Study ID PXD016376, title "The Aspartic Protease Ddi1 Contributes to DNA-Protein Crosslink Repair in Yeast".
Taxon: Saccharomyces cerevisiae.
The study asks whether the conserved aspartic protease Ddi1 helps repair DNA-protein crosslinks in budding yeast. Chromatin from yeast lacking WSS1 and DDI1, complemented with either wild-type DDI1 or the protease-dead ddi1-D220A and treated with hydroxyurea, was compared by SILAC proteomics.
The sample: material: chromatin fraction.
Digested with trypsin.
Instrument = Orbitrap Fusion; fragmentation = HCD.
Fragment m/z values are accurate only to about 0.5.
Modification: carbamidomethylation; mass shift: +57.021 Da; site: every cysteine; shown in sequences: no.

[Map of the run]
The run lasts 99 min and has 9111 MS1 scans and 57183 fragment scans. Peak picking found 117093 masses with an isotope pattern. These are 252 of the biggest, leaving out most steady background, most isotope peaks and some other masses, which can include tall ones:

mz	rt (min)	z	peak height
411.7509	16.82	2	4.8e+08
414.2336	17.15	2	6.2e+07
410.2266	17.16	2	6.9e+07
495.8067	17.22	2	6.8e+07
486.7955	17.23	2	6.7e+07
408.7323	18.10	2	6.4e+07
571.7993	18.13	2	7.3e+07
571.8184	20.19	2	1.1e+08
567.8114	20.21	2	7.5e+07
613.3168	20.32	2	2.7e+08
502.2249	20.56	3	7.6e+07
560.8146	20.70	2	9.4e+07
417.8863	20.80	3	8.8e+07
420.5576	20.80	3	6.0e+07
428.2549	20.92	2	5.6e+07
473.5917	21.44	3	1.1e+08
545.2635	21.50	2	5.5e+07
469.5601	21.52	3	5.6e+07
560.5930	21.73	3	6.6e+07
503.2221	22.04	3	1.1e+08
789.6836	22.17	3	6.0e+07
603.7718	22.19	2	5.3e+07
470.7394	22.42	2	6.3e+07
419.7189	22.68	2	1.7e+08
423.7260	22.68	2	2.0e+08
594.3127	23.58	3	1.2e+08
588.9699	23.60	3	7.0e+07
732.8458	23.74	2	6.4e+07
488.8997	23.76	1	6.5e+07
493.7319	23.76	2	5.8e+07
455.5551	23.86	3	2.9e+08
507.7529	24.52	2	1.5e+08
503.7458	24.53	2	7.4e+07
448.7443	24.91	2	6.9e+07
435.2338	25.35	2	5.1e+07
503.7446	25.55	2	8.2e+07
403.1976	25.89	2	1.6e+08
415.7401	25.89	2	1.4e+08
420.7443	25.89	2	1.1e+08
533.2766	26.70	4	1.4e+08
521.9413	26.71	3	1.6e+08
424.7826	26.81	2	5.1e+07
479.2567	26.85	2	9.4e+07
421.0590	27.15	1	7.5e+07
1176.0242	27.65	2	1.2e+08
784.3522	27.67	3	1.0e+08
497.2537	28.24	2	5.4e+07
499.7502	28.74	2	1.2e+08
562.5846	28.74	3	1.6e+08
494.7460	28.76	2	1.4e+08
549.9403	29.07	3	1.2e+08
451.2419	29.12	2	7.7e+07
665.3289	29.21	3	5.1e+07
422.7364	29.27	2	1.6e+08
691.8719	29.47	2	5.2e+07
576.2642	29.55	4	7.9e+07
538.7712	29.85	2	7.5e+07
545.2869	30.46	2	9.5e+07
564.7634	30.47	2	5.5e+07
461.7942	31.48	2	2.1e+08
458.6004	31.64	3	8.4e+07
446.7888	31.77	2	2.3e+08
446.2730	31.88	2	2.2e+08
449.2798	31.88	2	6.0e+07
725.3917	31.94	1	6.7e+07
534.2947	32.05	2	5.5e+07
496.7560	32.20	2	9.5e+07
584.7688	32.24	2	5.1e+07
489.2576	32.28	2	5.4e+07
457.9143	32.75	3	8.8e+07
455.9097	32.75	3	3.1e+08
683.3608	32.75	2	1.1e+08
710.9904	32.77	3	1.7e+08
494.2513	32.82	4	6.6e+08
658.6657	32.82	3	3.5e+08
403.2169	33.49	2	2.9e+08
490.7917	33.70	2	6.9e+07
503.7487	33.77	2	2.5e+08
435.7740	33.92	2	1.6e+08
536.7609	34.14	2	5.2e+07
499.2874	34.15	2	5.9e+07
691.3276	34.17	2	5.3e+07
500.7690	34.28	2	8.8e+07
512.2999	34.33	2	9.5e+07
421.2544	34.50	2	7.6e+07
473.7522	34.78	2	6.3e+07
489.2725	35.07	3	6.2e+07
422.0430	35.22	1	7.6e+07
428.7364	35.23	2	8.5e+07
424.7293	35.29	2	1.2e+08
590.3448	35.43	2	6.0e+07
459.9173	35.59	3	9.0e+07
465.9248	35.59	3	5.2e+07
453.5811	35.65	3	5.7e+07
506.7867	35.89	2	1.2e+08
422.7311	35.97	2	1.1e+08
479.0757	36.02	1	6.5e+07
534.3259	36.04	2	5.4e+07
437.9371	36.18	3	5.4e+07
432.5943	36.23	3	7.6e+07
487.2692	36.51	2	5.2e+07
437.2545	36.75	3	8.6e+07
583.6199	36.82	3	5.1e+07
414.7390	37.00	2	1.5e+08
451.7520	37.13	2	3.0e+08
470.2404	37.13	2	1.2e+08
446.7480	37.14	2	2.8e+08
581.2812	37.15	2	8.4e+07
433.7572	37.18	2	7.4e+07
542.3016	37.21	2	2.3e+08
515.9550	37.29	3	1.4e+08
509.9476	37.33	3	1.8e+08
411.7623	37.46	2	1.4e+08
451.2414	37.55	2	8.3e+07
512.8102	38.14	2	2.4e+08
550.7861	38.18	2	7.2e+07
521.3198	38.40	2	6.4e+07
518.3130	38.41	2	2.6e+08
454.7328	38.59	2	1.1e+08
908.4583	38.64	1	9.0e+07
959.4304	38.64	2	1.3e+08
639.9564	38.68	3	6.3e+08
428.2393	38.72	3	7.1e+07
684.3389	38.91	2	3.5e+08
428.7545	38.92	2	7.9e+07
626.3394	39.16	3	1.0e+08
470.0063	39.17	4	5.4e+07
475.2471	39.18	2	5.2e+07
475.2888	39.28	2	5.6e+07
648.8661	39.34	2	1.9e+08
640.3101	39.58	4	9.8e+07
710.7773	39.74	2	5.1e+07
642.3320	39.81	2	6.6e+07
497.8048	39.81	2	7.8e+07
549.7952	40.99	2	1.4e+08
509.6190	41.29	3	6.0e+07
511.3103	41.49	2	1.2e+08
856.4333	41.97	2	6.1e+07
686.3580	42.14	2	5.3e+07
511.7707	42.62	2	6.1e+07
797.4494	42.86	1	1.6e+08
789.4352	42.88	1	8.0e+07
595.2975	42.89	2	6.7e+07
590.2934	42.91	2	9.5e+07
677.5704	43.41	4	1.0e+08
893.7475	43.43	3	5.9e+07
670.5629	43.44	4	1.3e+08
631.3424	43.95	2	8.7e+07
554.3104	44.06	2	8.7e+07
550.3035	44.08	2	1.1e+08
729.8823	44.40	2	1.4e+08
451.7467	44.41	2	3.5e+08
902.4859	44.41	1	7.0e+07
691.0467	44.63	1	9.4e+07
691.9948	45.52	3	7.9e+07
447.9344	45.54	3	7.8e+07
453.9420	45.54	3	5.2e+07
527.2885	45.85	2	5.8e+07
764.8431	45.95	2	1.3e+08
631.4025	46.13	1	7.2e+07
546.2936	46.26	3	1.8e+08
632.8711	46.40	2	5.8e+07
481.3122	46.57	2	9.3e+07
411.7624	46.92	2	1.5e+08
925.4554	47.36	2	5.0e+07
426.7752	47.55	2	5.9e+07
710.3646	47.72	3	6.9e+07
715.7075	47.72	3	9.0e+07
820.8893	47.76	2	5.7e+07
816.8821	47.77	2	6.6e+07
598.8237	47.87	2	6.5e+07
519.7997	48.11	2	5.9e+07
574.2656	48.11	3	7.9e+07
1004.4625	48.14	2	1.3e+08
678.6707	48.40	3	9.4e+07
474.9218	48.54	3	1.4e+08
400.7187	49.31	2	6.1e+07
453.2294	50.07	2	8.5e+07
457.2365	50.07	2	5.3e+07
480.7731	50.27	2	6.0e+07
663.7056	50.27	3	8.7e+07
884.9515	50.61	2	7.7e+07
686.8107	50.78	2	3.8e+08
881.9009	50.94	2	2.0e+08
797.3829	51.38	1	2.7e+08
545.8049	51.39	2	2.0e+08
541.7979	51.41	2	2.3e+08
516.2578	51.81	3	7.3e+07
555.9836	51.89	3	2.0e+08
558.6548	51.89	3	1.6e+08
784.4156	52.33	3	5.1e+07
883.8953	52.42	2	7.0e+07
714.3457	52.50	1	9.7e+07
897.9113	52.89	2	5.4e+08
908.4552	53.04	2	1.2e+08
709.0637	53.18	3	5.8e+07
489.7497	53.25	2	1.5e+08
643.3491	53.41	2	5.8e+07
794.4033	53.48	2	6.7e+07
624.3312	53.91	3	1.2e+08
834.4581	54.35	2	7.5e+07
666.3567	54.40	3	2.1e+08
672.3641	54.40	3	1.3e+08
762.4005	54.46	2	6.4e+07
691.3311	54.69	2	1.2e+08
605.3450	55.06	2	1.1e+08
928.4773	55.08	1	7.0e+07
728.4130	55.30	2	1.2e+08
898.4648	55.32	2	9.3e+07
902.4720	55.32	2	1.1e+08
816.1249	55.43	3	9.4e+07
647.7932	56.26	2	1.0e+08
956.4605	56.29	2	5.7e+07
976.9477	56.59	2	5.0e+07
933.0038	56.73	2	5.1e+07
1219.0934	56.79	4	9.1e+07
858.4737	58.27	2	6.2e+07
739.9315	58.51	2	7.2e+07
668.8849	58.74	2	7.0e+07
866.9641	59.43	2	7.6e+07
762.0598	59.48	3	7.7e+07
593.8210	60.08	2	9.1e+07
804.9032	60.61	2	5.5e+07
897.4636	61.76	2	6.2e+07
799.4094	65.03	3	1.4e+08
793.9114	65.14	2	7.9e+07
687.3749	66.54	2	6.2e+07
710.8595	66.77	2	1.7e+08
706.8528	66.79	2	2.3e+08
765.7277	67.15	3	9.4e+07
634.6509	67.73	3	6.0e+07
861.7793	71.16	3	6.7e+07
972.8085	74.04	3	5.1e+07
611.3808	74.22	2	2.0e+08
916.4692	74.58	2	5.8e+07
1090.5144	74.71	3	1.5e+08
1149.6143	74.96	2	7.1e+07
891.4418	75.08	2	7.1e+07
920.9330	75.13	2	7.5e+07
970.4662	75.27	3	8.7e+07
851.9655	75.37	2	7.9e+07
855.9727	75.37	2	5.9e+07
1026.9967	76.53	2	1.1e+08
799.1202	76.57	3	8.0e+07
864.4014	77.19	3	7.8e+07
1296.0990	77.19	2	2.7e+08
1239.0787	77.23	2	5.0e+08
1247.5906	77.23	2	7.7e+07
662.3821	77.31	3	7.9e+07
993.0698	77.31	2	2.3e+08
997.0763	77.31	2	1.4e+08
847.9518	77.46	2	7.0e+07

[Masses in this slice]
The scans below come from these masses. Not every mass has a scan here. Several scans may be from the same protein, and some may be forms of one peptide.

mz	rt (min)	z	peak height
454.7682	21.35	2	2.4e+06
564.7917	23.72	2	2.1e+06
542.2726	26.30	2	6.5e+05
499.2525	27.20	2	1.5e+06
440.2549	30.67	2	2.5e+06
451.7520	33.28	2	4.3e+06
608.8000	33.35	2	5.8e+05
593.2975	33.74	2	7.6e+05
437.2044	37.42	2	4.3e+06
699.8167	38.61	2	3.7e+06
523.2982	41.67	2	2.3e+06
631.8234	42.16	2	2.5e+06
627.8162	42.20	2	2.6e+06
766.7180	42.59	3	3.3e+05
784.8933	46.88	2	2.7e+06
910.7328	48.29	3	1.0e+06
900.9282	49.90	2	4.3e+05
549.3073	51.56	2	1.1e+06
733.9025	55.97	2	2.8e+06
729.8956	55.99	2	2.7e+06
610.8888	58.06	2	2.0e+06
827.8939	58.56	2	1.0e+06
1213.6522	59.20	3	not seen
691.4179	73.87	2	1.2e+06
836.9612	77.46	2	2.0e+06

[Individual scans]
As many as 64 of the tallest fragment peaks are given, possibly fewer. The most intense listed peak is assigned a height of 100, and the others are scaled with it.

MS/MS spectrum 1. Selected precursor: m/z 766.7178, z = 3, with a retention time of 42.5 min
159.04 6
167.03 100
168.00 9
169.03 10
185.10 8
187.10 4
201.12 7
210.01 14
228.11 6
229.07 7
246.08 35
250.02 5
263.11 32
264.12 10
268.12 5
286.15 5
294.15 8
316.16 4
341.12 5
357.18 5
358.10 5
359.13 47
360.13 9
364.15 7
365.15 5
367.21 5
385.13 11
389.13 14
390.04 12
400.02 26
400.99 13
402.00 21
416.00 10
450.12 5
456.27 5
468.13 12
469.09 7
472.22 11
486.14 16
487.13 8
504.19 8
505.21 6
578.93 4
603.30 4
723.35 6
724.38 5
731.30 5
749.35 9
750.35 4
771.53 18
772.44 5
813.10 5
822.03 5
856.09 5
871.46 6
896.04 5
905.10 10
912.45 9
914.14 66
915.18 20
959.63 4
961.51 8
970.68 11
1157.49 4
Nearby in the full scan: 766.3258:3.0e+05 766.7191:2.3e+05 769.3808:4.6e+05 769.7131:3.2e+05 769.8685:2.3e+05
Assignment: MNLLPSTPSSISSAGSPNTAHTK (fairly confident)
Protein: Transcription factor PDR1 (PDR1, P12383)
Explained peaks: 914.14 y19++ | 359.13 b3 | 246.08 b2 | 771.53 y16++ | 970.68 y20++ | 472.22 b4 | 385.13 y3 | 905.10 y19-H2O++ | 360.13 b3 13C | 912.45 y9 | 961.51 y20-H2O++ | 871.46 b18++ | 228.11 b2-H2O | 341.12 b3-H2O | 456.27 y4 | 367.21 y3-H2O | 822.03 y17++ | 1157.49 y12

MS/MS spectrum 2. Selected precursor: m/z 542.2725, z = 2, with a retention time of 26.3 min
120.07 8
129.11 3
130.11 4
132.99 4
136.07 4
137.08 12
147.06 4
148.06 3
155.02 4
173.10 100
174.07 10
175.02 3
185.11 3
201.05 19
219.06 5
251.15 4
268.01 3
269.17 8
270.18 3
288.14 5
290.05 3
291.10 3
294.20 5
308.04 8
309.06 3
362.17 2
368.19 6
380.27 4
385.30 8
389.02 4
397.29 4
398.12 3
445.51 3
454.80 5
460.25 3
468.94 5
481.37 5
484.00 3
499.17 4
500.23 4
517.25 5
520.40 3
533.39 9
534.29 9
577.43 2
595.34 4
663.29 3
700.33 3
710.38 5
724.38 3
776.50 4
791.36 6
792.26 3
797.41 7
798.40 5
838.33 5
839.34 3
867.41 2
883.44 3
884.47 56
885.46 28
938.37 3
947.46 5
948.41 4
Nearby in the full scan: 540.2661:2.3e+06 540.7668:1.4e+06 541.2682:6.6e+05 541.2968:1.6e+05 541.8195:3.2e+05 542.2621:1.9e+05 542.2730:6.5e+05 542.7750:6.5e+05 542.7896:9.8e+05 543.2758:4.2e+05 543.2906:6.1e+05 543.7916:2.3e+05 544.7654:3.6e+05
Assignment: K(+8.01)FIHELCE (fairly confident)
Protein: Multifunctional tryptophan biosynthesis protein (TRP3, P00937)
Explained peaks: 534.29 b4 | 533.39 parent-H2O++ | 120.07 immonium F | 308.04 y2 | 517.25 b4-NH3 | 947.46 y7 | 776.50 b6 | 397.29 b3 | 380.27 b3-NH3 | 130.11 y1-H2O | 948.41 y7 13C | 663.29 b5 | 290.05 y2-H2O

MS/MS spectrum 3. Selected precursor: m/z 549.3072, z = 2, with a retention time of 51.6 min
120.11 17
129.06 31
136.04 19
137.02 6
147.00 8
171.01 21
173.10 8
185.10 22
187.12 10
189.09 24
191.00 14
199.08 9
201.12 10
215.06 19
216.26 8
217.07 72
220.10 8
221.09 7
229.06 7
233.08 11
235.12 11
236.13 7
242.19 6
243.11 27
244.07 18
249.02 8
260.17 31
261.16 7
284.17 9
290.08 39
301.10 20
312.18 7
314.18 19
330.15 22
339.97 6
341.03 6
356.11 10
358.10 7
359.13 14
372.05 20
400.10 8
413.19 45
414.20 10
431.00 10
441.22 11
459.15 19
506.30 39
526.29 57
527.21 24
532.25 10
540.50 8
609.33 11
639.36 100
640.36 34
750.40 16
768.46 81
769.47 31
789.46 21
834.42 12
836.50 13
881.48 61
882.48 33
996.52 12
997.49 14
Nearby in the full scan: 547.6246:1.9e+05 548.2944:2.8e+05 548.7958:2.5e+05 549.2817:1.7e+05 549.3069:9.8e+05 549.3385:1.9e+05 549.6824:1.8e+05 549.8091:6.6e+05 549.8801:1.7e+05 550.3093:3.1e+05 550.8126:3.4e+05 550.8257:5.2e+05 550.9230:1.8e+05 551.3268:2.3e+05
Assignment: TDLELLVER(+10.01) (confident)
Protein: 26S proteasome regulatory subunit RPN1 (RPN1, P38764)
Explained peaks: 639.36 y5 | 768.46 y6 | 217.07 b2 | 881.48 y7 | 526.29 y4 | 413.19 y3 | 640.36 y5 13C | 882.48 y7 13C | 769.47 y6 13C | 527.21 y4 13C | 189.09 a2 | 185.10 y1 | 330.15 b3 | 459.15 b4 | 314.18 y2 | 750.40 y6-H2O | 996.52 y8 | 441.22 y7++ or b4-H2O | 414.20 y3 13C | 199.08 b2-H2O | 540.50 parent-H2O++ | 312.18 b3-H2O

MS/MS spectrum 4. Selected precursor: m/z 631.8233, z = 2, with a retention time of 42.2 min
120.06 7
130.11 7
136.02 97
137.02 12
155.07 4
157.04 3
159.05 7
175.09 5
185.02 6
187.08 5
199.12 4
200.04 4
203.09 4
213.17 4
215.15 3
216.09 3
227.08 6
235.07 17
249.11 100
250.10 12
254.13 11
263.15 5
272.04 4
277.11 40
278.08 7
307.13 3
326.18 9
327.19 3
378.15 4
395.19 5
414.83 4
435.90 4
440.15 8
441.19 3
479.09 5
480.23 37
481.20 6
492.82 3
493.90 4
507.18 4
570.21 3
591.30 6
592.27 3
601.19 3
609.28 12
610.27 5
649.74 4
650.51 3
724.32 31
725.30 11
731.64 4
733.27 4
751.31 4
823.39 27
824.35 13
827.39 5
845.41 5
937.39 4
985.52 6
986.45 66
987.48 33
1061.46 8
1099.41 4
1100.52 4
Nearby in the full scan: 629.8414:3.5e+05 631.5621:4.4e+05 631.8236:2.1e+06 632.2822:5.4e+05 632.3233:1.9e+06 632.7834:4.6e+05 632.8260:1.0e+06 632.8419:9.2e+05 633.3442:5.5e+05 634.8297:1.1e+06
Assignment: YLYVDEPEVK(+8.01) (confident)
Protein: 26S proteasome regulatory subunit RPN1 (RPN1, P38764)
Explained peaks: 249.11 a2 | 986.45 y8 | 277.11 b2 | 480.23 y4 | 987.48 y8 13C | 724.32 y6 | 823.39 y7 | 824.35 y7 13C | 609.28 y5 | 254.13 y2 | 725.30 y6 13C | 440.15 b3 | 591.30 y5-H2O | 481.20 y4 13C | 610.27 y5 13C | 155.07 y1 | 441.19 b3 13C

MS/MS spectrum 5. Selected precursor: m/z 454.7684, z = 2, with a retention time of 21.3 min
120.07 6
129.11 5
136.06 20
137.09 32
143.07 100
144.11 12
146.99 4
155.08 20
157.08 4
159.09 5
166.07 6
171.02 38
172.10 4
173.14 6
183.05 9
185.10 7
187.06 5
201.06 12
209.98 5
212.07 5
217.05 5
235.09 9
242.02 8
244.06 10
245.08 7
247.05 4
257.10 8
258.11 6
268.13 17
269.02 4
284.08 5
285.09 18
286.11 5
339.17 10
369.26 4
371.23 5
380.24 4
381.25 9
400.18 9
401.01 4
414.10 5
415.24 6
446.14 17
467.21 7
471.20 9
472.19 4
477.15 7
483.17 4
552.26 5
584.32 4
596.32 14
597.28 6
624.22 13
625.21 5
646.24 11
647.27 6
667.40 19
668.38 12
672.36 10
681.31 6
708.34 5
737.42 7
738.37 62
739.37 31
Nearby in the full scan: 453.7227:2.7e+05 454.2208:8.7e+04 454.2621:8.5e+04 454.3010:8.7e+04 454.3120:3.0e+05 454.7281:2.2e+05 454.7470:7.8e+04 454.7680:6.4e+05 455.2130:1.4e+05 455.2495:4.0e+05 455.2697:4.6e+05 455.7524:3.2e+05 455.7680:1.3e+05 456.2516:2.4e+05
Assignment: AVAAEQALK(+8.01) (confident)
Protein: Multifunctional tryptophan biosynthesis protein (TRP3, P00937)
Explained peaks: 143.07 a2 | 738.37 y7 | 171.02 b2 | 137.09 y1-H2O | 739.37 y7 13C | 155.08 y1 | 667.40 y6 | 268.13 y2 | 596.32 y5 | 624.22 b7-NH3 | 339.17 y3 | 242.02 b3 | 467.21 y4 | 737.42 b8-NH3 | 597.28 y5 13C | 625.21 b7-NH3 13C | 552.26 b6-H2O

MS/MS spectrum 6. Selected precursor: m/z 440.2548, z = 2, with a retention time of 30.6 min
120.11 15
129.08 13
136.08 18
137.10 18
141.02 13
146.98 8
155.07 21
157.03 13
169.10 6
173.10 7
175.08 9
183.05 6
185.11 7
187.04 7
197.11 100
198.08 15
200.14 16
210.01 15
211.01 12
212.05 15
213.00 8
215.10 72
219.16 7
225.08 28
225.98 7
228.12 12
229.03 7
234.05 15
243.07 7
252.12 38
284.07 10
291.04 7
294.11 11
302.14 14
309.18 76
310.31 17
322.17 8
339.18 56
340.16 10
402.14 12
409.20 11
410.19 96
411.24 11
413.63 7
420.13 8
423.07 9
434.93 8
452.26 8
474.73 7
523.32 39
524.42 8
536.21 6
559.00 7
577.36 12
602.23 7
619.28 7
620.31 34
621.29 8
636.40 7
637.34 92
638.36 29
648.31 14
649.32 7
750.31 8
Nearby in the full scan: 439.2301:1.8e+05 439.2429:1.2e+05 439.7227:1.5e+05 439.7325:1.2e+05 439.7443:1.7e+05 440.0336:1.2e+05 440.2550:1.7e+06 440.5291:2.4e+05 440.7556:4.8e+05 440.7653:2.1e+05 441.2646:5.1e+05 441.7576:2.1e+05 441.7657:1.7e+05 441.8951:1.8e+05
Assignment: ELNLTGPK(+8.01) (confident)
Protein: 26S proteasome regulatory subunit RPN1 (RPN1, P38764)
Explained peaks: 410.19 y4 | 637.34 y6 | 309.18 y3 | 215.10 a2 | 339.18 b3-H2O | 523.32 y5 | 252.12 y2 | 620.31 y6-NH3 | 638.36 y6 13C | 225.08 b2-H2O | 155.07 y1 | 234.05 y2-H2O | 411.24 y4 13C | 750.31 y7 | 452.26 b4-H2O | 524.42 y5 13C | 621.29 y6-NH3 13C | 243.07 b2 | 619.28 y6-H2O

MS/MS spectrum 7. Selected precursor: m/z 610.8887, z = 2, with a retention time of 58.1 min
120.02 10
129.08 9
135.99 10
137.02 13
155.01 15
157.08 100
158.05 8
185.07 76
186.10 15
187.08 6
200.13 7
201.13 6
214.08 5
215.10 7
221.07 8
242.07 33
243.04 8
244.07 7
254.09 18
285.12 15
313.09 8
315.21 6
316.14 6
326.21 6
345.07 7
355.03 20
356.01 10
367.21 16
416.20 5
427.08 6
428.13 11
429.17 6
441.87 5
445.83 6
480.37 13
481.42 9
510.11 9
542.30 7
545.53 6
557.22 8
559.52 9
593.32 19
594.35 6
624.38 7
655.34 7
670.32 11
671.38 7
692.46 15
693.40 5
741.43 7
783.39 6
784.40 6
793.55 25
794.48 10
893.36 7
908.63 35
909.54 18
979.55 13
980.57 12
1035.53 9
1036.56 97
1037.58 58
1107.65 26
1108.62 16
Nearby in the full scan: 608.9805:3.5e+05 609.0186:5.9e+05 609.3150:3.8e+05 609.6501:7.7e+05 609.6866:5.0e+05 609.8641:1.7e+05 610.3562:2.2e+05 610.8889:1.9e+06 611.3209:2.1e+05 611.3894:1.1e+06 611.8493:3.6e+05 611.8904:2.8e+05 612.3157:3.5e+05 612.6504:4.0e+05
Assignment: LAGADTVLLIVK(+8.01) (confident)
Protein: Multifunctional tryptophan biosynthesis protein (TRP3, P00937)
Explained peaks: 157.08 a2 | 1036.56 y10 | 185.07 b2 | 1037.58 y10 13C | 908.63 y8 | 242.07 b3 | 1107.65 y11 | 793.55 y7 | 593.32 y5 | 909.54 y8 13C | 254.09 y2 | 1108.62 y11 13C | 367.21 y3 | 285.12 a4 | 155.01 y1 | 692.46 y6 | 480.37 y4 | 137.02 y1-H2O | 979.55 y9 | 428.13 b5 | 794.48 y7 13C | 313.09 b4 | 741.43 b8 | 594.35 y5 13C | 693.40 y6 13C | 214.08 a3

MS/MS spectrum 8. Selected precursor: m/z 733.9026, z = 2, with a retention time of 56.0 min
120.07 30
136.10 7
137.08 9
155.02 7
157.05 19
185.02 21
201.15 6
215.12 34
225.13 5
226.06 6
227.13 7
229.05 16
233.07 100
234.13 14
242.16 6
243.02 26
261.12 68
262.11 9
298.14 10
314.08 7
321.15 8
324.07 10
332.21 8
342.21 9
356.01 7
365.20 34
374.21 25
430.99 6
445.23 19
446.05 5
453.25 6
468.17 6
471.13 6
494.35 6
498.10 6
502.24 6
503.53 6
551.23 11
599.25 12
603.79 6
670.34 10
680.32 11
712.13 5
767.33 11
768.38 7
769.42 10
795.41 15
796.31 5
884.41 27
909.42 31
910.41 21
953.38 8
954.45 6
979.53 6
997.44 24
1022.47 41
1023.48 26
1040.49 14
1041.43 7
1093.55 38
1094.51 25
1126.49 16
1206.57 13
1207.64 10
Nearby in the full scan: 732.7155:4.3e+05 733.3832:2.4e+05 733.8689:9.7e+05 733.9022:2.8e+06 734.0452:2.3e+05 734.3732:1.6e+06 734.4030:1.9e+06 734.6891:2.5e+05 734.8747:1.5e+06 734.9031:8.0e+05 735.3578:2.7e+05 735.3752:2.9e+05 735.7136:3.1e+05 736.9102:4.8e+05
Assignment: FILALNDEGEPIK(+8.01) (confident)
Protein: 26S proteasome regulatory subunit RPN1 (RPN1, P38764)
Explained peaks: 233.07 a2 | 261.12 b2 | 1022.47 y9 | 1093.55 y10 | 365.20 y3 | 909.42 y8 | 243.02 b2-H2O | 1023.48 y9 13C | 1094.51 y10 13C | 374.21 b3 | 910.41 y8 13C | 445.23 b4 | 795.41 y7 | 1206.57 y11 | 680.32 y6 | 551.23 y5 | 1207.64 y11 13C | 769.42 b7-H2O | 137.08 y1-H2O | 155.02 y1 | 603.79 y11++ | 494.35 y4 | 446.05 b4 13C | 796.31 y7 13C

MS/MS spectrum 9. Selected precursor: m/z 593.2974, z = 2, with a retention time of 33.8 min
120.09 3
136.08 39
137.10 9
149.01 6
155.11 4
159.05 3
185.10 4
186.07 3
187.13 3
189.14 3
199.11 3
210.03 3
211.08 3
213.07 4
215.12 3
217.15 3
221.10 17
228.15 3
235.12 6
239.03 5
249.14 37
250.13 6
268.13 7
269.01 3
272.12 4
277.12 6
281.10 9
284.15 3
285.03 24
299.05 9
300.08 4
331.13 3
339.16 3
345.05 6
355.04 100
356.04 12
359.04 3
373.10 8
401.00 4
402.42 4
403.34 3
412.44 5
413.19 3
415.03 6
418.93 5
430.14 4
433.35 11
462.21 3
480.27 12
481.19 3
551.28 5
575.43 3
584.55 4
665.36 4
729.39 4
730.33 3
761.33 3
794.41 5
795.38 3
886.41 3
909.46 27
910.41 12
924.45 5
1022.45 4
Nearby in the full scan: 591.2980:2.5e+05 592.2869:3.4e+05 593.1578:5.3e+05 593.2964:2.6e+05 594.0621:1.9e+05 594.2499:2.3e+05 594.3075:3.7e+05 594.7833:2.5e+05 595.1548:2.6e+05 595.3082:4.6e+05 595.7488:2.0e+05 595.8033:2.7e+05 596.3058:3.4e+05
Assignment: YIDENAPDLK(+8.01) (confident)
Protein: Transcription factor PDR1 (PDR1, P12383)
Explained peaks: 249.14 a2 | 909.46 y8 | 910.41 y8 13C | 480.27 y4 | 268.13 y2 | 277.12 b2 | 794.41 y7 | 551.28 y5 | 155.11 y1 | 665.36 y6 | 1022.45 y9 | 462.21 y4-H2O | 481.19 y4 13C

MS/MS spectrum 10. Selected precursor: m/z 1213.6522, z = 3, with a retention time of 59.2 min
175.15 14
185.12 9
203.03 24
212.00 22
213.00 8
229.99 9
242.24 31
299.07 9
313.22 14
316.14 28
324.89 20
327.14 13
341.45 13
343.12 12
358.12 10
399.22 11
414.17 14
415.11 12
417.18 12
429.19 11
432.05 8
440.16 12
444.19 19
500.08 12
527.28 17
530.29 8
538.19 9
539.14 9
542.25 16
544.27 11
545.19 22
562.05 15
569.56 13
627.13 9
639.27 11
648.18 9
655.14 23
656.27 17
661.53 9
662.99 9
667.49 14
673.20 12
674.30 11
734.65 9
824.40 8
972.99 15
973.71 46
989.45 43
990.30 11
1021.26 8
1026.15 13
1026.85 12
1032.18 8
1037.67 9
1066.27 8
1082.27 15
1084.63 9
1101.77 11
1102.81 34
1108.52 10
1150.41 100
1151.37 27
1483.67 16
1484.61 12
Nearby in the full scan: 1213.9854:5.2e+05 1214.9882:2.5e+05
Assignment: MALQTQPAQLQEPQEPLSTLRPVSNPTIPSPLR picked at isotope +1 (fairly confident)
Protein: Lipid droplet organization protein LDO45 (LDO45, P40218) (or a close relative)
Explained peaks: 1150.41 y21++ | 989.45 y27+++ | 1102.81 b20++ | 316.14 b3 | 203.03 b2 | 545.19 b5 | 444.19 b4 | 527.28 b5-H2O | 972.99 y18++ | 175.15 y1 | 673.20 b6 | 1101.77 y20++ | 1108.52 y30+++ | 1037.67 y19++ or b19-H2O++ | 1032.18 y28+++ | 824.40 b8-NH3 or y15++

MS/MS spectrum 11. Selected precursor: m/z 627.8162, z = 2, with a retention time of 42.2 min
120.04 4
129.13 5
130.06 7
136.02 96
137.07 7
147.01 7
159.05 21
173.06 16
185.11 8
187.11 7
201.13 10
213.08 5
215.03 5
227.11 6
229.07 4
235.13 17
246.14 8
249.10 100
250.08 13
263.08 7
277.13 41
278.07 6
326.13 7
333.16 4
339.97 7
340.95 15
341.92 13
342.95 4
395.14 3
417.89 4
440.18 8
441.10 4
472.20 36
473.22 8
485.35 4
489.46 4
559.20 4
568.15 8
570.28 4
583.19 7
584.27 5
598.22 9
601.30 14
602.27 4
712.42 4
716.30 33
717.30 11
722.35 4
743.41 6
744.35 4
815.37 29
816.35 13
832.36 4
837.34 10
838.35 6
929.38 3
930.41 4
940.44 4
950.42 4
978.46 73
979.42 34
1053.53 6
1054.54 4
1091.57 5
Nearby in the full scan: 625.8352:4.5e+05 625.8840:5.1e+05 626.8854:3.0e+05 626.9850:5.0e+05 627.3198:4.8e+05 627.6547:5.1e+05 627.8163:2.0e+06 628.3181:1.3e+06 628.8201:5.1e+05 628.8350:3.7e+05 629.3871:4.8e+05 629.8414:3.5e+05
Against scan 4, the neutral mass is about 8.01 Da lighter. Shared peaks include scan 4's b2 and b3. Shifted by that mass: that scan's y1 to 147.01, y2 to 246.14, y4 to 472.20, y5 to 601.30, y6 to 716.30.
Assignment: YLYVDEPEVK (confident)
Protein: 26S proteasome regulatory subunit RPN1 (RPN1, P38764)
Explained peaks: 249.10 a2 | 978.46 y8 | 277.13 b2 | 472.20 y4 | 979.42 y8 13C | 716.30 y6 | 815.37 y7 | 601.30 y5 | 816.35 y7 13C | 717.30 y6 13C | 440.18 b3 | 246.14 y2 | 473.22 y4 13C | 583.19 y5-H2O | 130.06 y1-NH3 | 147.01 y1 | 1091.57 y9 | 129.13 y1-H2O | 602.27 y5 13C | 229.07 y2-NH3

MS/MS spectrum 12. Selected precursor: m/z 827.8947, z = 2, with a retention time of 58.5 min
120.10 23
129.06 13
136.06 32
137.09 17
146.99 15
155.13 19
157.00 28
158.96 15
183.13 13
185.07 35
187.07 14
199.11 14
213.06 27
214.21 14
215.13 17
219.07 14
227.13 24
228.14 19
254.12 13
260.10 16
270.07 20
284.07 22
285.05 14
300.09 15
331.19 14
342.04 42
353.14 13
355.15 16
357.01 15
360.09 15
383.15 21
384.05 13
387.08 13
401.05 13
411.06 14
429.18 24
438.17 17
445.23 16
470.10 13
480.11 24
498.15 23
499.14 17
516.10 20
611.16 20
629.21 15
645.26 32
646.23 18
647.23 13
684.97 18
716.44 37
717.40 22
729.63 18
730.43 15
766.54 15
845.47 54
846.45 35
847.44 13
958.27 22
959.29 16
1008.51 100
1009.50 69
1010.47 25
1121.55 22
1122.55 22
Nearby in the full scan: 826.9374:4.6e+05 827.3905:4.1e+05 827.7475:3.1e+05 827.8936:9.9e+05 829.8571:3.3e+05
Assignment: EDDSSLYEASLNALK (confident)
Protein: 26S proteasome regulatory subunit RPN1 (RPN1, P38764)
Explained peaks: 1008.51 y9 | 1009.50 y9 13C | 845.47 y8 | 342.04 b3-H2O | 716.44 y7 | 846.45 y8 13C | 645.26 y6 | 136.06 immonium Y | 227.13 b2-H2O | 429.18 b4-H2O | 717.40 y7 13C | 1121.55 y10 | 516.10 b5-H2O | 646.23 y6 13C | 445.23 y4 | 260.10 y2 | 360.09 b3 | 629.21 b6-H2O | 146.99 y1 | 331.19 y3 | 129.06 y1-H2O | 647.23 b6

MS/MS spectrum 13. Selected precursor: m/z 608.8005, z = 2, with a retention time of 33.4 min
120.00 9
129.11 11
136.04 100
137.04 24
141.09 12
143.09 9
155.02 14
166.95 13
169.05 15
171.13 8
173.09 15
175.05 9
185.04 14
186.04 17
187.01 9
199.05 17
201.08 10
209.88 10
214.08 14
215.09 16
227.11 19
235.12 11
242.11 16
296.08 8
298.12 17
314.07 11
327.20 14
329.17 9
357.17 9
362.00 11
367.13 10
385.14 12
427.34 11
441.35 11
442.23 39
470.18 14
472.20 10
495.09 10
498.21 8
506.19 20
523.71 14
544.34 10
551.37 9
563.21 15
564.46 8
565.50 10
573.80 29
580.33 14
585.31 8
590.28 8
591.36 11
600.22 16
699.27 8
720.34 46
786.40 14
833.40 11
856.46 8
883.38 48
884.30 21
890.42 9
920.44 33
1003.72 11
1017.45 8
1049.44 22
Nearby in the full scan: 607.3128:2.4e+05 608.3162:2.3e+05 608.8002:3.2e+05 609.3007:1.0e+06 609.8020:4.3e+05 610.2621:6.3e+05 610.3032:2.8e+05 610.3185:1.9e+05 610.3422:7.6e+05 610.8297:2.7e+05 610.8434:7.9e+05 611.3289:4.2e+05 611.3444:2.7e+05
Assignment: LGYPSNIDDSK(+8.01) (confident)
Protein: Transcription factor PDR1 (PDR1, P12383)
Explained peaks: 136.04 immonium Y | 883.38 y8 | 442.23 y8++ | 884.30 y8 13C | 242.11 y2 | 523.71 y9++ | 786.40 y7 | 155.02 y1 | 472.20 y4 | 357.17 y3 | 143.09 a2 | 171.13 b2 | 585.31 y5 | 699.27 y6

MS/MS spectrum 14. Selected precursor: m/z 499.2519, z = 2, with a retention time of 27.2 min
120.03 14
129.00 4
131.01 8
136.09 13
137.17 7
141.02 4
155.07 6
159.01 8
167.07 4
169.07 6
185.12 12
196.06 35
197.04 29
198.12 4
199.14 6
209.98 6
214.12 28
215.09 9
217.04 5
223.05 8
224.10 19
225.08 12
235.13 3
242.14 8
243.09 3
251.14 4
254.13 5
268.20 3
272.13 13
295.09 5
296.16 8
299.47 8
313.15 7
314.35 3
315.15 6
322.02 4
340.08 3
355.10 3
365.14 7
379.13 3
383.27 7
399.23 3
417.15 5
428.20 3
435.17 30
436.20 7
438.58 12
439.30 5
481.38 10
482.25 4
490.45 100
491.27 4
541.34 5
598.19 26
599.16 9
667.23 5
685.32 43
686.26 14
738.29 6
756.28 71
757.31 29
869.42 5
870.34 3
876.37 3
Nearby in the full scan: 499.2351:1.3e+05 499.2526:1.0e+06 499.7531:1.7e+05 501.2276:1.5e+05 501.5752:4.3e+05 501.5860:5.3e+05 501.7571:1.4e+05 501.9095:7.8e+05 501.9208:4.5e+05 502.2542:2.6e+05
Assignment: QLASYYSR(+10.01) (confident)
Protein: 26S proteasome regulatory subunit RPN1 (RPN1, P38764)
Explained peaks: 490.45 parent-H2O++ | 756.28 y6 | 685.32 y5 | 435.17 y3 | 757.31 y6 13C | 214.12 a2 | 598.19 y4 | 224.10 b2-H2O | 686.26 y5 13C | 136.09 immonium Y | 272.13 y2 | 185.12 y1 | 599.16 y4 13C | 296.16 b3-NH3 | 242.14 b2 | 436.20 y3 13C | 313.15 b3 | 738.29 y6-H2O | 667.23 y5-H2O | 254.13 y2-H2O | 869.42 y7 | 295.09 b3-H2O | 417.15 y3-H2O | 167.07 y1-H2O | 870.34 y7 13C

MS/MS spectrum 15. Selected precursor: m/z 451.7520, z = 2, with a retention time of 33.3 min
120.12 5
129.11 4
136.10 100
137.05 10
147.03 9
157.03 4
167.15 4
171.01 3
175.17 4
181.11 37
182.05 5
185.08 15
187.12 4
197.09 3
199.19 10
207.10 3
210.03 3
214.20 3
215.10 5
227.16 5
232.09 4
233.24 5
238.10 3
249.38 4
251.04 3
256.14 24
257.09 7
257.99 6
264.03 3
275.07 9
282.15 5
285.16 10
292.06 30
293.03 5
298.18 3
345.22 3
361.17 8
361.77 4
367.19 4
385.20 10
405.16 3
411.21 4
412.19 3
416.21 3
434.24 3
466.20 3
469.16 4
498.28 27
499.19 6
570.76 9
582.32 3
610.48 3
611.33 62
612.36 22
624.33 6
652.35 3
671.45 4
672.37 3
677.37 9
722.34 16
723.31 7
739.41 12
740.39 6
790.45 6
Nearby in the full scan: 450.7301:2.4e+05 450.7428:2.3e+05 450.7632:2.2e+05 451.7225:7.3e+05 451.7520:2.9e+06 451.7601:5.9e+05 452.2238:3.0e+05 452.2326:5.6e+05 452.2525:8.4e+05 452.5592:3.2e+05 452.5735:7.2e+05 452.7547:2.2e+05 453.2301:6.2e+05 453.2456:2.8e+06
Assignment: YQILEAR(+10.01) (confident)
Protein: Multifunctional tryptophan biosynthesis protein (TRP3, P00937)
Explained peaks: 611.33 y5 | 292.06 b2 | 498.28 y4 | 256.14 y2 | 612.36 y5 13C | 722.34 y6-NH3 | 185.08 y1 | 739.41 y6 | 385.20 y3 | 275.07 b2-NH3 | 723.31 y6-NH3 13C | 740.39 y6 13C | 499.19 y4 13C | 367.19 y3-H2O | 167.15 y1-H2O | 238.10 y2-H2O | 405.16 b3 | 264.03 a2

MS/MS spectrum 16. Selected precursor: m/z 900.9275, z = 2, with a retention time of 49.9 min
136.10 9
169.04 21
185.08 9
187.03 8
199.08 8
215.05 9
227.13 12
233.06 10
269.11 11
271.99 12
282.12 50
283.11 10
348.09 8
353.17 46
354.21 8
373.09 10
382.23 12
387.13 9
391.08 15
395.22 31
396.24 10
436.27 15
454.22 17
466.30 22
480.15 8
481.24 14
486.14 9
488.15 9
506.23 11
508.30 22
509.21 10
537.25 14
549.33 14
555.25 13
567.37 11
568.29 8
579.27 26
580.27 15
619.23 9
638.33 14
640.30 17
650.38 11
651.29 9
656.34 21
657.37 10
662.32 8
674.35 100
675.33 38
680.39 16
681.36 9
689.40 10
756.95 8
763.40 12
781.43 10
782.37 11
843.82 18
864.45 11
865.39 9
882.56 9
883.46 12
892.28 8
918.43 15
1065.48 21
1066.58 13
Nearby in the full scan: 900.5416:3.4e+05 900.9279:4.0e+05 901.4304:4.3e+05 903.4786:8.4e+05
Assignment: GTMTMDVFNDAHVLNK(+8.01) (fairly confident)
Protein: 26S proteasome regulatory subunit RPN1 (RPN1, P38764)
Explained peaks: 1065.48 y9 | 640.30 y11++ | 918.43 y8 | 391.08 b4 | 481.24 y4 | 1066.58 y9 13C | 382.23 y3 | 271.99 b3-H2O | 883.46 b8 | 269.11 y2 | 689.40 y6 | 373.09 b4-H2O | 619.23 b6-H2O

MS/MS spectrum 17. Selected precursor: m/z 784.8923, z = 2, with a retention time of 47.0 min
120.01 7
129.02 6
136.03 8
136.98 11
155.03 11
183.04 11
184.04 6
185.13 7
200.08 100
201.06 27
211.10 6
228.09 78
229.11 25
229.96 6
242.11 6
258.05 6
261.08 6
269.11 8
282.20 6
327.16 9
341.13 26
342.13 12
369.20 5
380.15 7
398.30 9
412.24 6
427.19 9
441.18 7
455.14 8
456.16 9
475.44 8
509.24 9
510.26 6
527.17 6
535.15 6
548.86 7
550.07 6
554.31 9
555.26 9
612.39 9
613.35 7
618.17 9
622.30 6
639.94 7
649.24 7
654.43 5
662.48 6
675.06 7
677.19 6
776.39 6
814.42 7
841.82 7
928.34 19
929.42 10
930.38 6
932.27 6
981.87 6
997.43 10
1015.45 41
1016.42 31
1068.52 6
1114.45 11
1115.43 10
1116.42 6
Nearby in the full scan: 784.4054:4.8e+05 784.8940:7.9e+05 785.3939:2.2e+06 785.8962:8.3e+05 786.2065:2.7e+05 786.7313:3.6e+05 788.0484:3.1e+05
Assignment: NILNVSGGTWEENK(+8.01) (confident)
Protein: Multifunctional tryptophan biosynthesis protein (TRP3, P00937)
Explained peaks: 200.08 a2 | 228.09 b2 | 1015.45 y9 | 1016.42 y9 13C | 341.13 b3 | 928.34 y8 | 155.03 y1 | 136.98 y1-H2O | 1114.45 y10 | 929.42 y8 13C | 997.43 y9-H2O | 427.19 a4 | 509.24 y4-H2O | 398.30 y3 | 554.31 b5 | 269.11 y2 | 455.14 b4 | 814.42 y6 | 380.15 y3-H2O | 211.10 b2-NH3 | 527.17 y4

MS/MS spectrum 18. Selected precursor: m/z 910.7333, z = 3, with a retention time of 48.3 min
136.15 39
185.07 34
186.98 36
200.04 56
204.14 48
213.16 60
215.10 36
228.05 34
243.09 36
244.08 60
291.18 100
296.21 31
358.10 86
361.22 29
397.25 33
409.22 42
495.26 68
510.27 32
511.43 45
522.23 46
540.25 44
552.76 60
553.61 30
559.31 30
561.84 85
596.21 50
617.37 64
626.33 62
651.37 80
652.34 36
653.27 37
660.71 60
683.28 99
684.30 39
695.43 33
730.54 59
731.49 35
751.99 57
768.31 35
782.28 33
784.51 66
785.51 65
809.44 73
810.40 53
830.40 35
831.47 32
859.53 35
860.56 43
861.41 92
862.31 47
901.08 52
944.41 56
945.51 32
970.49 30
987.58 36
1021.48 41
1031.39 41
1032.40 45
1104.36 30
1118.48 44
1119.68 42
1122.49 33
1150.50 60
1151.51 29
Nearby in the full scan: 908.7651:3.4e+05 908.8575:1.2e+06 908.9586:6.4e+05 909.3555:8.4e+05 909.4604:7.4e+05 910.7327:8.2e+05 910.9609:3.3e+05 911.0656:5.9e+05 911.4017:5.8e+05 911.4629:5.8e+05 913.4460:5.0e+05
Assignment: N(+0.98)GVHIETGPDTESSADSSNFSTGFSGK picked at isotope +1 (fairly confident)
Protein: Transcription factor PDR1 (PDR1, P12383)
Explained peaks: 291.18 y3 | 683.28 y7 | 561.84 b11++ | 651.37 b6 | 809.44 b8 | 495.26 y5 | 626.33 b12++ | 244.08 a3 | 944.41 y9 | 596.21 y6 | 204.14 y2 | 522.23 b5 | 511.43 b10++ | 1118.48 y11 | 409.22 b4 | 1021.48 b10 | 1031.39 y10 | 684.30 y7 13C | 653.27 y13++ | 652.34 b6 13C | 830.40 y8 | 1122.49 b11 | 945.51 y9 13C | 1104.36 y22++ or b11-H2O

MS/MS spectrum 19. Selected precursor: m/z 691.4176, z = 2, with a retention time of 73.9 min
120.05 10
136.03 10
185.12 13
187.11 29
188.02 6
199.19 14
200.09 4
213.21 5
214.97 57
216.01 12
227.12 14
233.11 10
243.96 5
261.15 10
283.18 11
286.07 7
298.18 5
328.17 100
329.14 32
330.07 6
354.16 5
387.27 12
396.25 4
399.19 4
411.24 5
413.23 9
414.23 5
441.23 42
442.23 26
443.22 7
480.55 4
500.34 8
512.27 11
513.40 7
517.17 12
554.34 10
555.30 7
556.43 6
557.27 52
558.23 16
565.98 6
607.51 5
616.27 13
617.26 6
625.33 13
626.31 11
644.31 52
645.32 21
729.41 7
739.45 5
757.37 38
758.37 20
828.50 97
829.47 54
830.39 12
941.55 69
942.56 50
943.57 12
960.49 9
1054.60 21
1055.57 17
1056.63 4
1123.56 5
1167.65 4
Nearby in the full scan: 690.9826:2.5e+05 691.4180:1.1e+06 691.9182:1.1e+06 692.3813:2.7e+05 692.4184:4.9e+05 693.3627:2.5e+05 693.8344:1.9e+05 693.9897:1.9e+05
Assignment: DVLLIALSGITTR(+10.01) (confident)
Protein: Multifunctional tryptophan biosynthesis protein (TRP3, P00937)
Explained peaks: 328.17 b3 | 828.50 y8 | 941.55 y9 | 214.97 b2 | 829.47 y8 13C | 557.27 y5 | 644.31 y6 | 942.56 y9 13C | 441.23 b4 | 757.37 y7 | 187.11 a2 | 1054.60 y10 | 645.32 y6 13C | 758.37 y7 13C | 1055.57 y10 13C | 558.23 y5 13C | 185.12 y1 | 625.33 b6 | 387.27 y3 | 554.34 b5 | 413.23 a4 | 500.34 y4 | 286.07 y2 | 739.45 y7-H2O | 1167.65 y11

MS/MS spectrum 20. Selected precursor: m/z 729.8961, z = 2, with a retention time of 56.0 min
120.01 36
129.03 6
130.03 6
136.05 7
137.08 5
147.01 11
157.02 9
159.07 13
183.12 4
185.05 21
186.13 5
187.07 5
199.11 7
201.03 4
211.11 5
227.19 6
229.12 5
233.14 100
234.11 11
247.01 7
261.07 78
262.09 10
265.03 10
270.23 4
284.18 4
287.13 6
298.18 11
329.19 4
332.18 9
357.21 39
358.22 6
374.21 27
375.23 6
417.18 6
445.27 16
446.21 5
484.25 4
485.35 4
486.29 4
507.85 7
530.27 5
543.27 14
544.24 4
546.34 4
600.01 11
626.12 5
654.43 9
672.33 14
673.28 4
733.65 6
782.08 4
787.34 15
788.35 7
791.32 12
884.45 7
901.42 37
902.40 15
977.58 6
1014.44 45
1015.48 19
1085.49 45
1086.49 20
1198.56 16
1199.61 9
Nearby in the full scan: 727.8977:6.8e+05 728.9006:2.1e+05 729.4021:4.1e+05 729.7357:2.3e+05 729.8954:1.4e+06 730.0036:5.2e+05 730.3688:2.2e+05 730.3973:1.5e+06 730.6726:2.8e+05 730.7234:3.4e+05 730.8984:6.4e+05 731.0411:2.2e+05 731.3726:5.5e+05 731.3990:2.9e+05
Relative to scan 8, this peptide measures about 8.01 Da lighter. Recurring here: that scan's b2, b3 and b4. Moved by the same mass: that scan's y1 to 147.01, y3 to 357.21, y4 to 486.29, y5 to 543.27, y8 to 901.42.
Assignment: FILALNDEGEPIK (confident)
Protein: 26S proteasome regulatory subunit RPN1 (RPN1, P38764)
Explained peaks: 233.14 a2 | 261.07 b2 | 1014.44 y9 | 1085.49 y10 | 357.21 y3 | 901.42 y8 | 374.21 b3 | 1086.49 y10 13C | 1015.48 y9 13C | 445.27 b4 | 1198.56 y11 | 902.40 y8 13C | 787.34 y7 or b7 | 543.27 y5 | 672.33 y6 or b6 | 147.01 y1 | 600.01 y11++ | 654.43 b6-H2O | 884.45 y8-NH3 | 507.85 y9++ | 358.22 y3 13C | 130.03 y1-NH3 | 375.23 b3 13C | 417.18 a4 | 129.03 y1-H2O | 446.21 b4 13C | 530.27 a5 | 544.24 y5 13C | 486.29 y4

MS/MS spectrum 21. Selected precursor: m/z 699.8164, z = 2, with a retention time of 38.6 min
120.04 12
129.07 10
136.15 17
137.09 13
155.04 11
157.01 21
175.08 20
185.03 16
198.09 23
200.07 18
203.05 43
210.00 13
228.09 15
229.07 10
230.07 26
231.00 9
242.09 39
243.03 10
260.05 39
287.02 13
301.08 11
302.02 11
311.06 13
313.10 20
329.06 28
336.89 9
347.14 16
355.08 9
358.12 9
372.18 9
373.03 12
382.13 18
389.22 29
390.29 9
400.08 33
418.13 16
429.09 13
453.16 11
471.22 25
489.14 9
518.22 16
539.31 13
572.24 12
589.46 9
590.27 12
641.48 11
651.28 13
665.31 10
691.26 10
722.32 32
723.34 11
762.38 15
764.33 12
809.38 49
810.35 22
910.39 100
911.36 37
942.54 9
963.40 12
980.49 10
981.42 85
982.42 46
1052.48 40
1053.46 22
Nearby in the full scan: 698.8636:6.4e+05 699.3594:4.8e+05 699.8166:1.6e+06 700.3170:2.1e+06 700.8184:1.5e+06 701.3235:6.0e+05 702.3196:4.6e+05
Assignment: SDGSAATSGFEFSK(+8.01) (confident)
Protein: 26S proteasome regulatory subunit RPN1 (RPN1, P38764)
Explained peaks: 910.39 y8 | 981.42 y9 | 809.38 y7 | 982.42 y9 13C | 203.05 b2 | 1052.48 y10 | 242.09 y2 | 260.05 b3 | 911.36 y8 13C | 400.08 b5-H2O | 722.32 y6 | 389.22 y3 | 329.06 b4-H2O | 471.22 b6-H2O | 1053.46 y10 13C | 810.35 y7 13C | 175.08 a2 | 185.03 b2-H2O | 347.14 b4 | 518.22 y4 | 418.13 b5 | 963.40 y9-H2O | 590.27 b7 | 120.04 immonium F | 572.24 b7-H2O | 723.34 y6 13C | 155.04 y1 | 665.31 y5 | 489.14 b6 | 372.18 y3-NH3 | 390.29 y3 13C

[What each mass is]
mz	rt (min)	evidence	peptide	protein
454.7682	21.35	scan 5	AVAAEQALK(+8.01)	TRP3
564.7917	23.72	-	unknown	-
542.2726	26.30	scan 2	K(+8.01)FIHELCE	TRP3
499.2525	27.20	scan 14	QLASYYSR(+10.01)	RPN1
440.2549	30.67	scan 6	ELNLTGPK(+8.01)	RPN1
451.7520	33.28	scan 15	YQILEAR(+10.01)	TRP3
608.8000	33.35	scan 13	LGYPSNIDDSK(+8.01)	PDR1
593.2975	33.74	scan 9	YIDENAPDLK(+8.01)	PDR1
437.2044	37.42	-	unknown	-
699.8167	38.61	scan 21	SDGSAATSGFEFSK(+8.01)	RPN1
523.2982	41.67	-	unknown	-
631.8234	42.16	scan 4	YLYVDEPEVK(+8.01)	RPN1
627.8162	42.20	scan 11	YLYVDEPEVK	RPN1
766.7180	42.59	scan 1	MNLLPSTPSSISSAGSPNTAHTK	PDR1
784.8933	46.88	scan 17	NILNVSGGTWEENK(+8.01)	TRP3
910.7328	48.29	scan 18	N(+0.98)GVHIETGPDTESSADSSNFSTGFSGK picked at isotope +1	PDR1
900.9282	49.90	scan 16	GTMTMDVFNDAHVLNK(+8.01)	RPN1
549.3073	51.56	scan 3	TDLELLVER(+10.01)	RPN1
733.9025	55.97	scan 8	FILALNDEGEPIK(+8.01)	RPN1
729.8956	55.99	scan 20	FILALNDEGEPIK	RPN1
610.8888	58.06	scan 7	LAGADTVLLIVK(+8.01)	TRP3
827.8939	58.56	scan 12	EDDSSLYEASLNALK	RPN1
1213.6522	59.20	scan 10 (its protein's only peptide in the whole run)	MALQTQPAQLQEPQEPLSTLRPVSNPTIPSPLR picked at isotope +1	LDO45 (or a close relative) (rests on one peptide)
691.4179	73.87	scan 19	DVLLIALSGITTR(+10.01)	TRP3
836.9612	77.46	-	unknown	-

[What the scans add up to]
- Scans 1, 9, 13 and 18: 4 peptides of Transcription factor PDR1 (PDR1, P12383). These scans cover residues 8-34, 337-359, 541-551 and 841-850 of its 1068 residues.
- Scans 2, 5, 7, 15, 17 and 19: 6 peptides of Multifunctional tryptophan biosynthesis protein (TRP3, P00937). These scans cover residues 196-209, 288-296, 350-368, 437-449 and 477-484 of its 484 residues.
- Scans 3, 4, 6, 8, 11, 12, 14, 16, 20 and 21: 8 peptides of 26S proteasome regulatory subunit RPN1 (RPN1, P38764). These scans cover residues 47-55, 58-72, 184-197, 345-352, 439-448, 833-840, 860-875 and 912-924 of its 993 residues.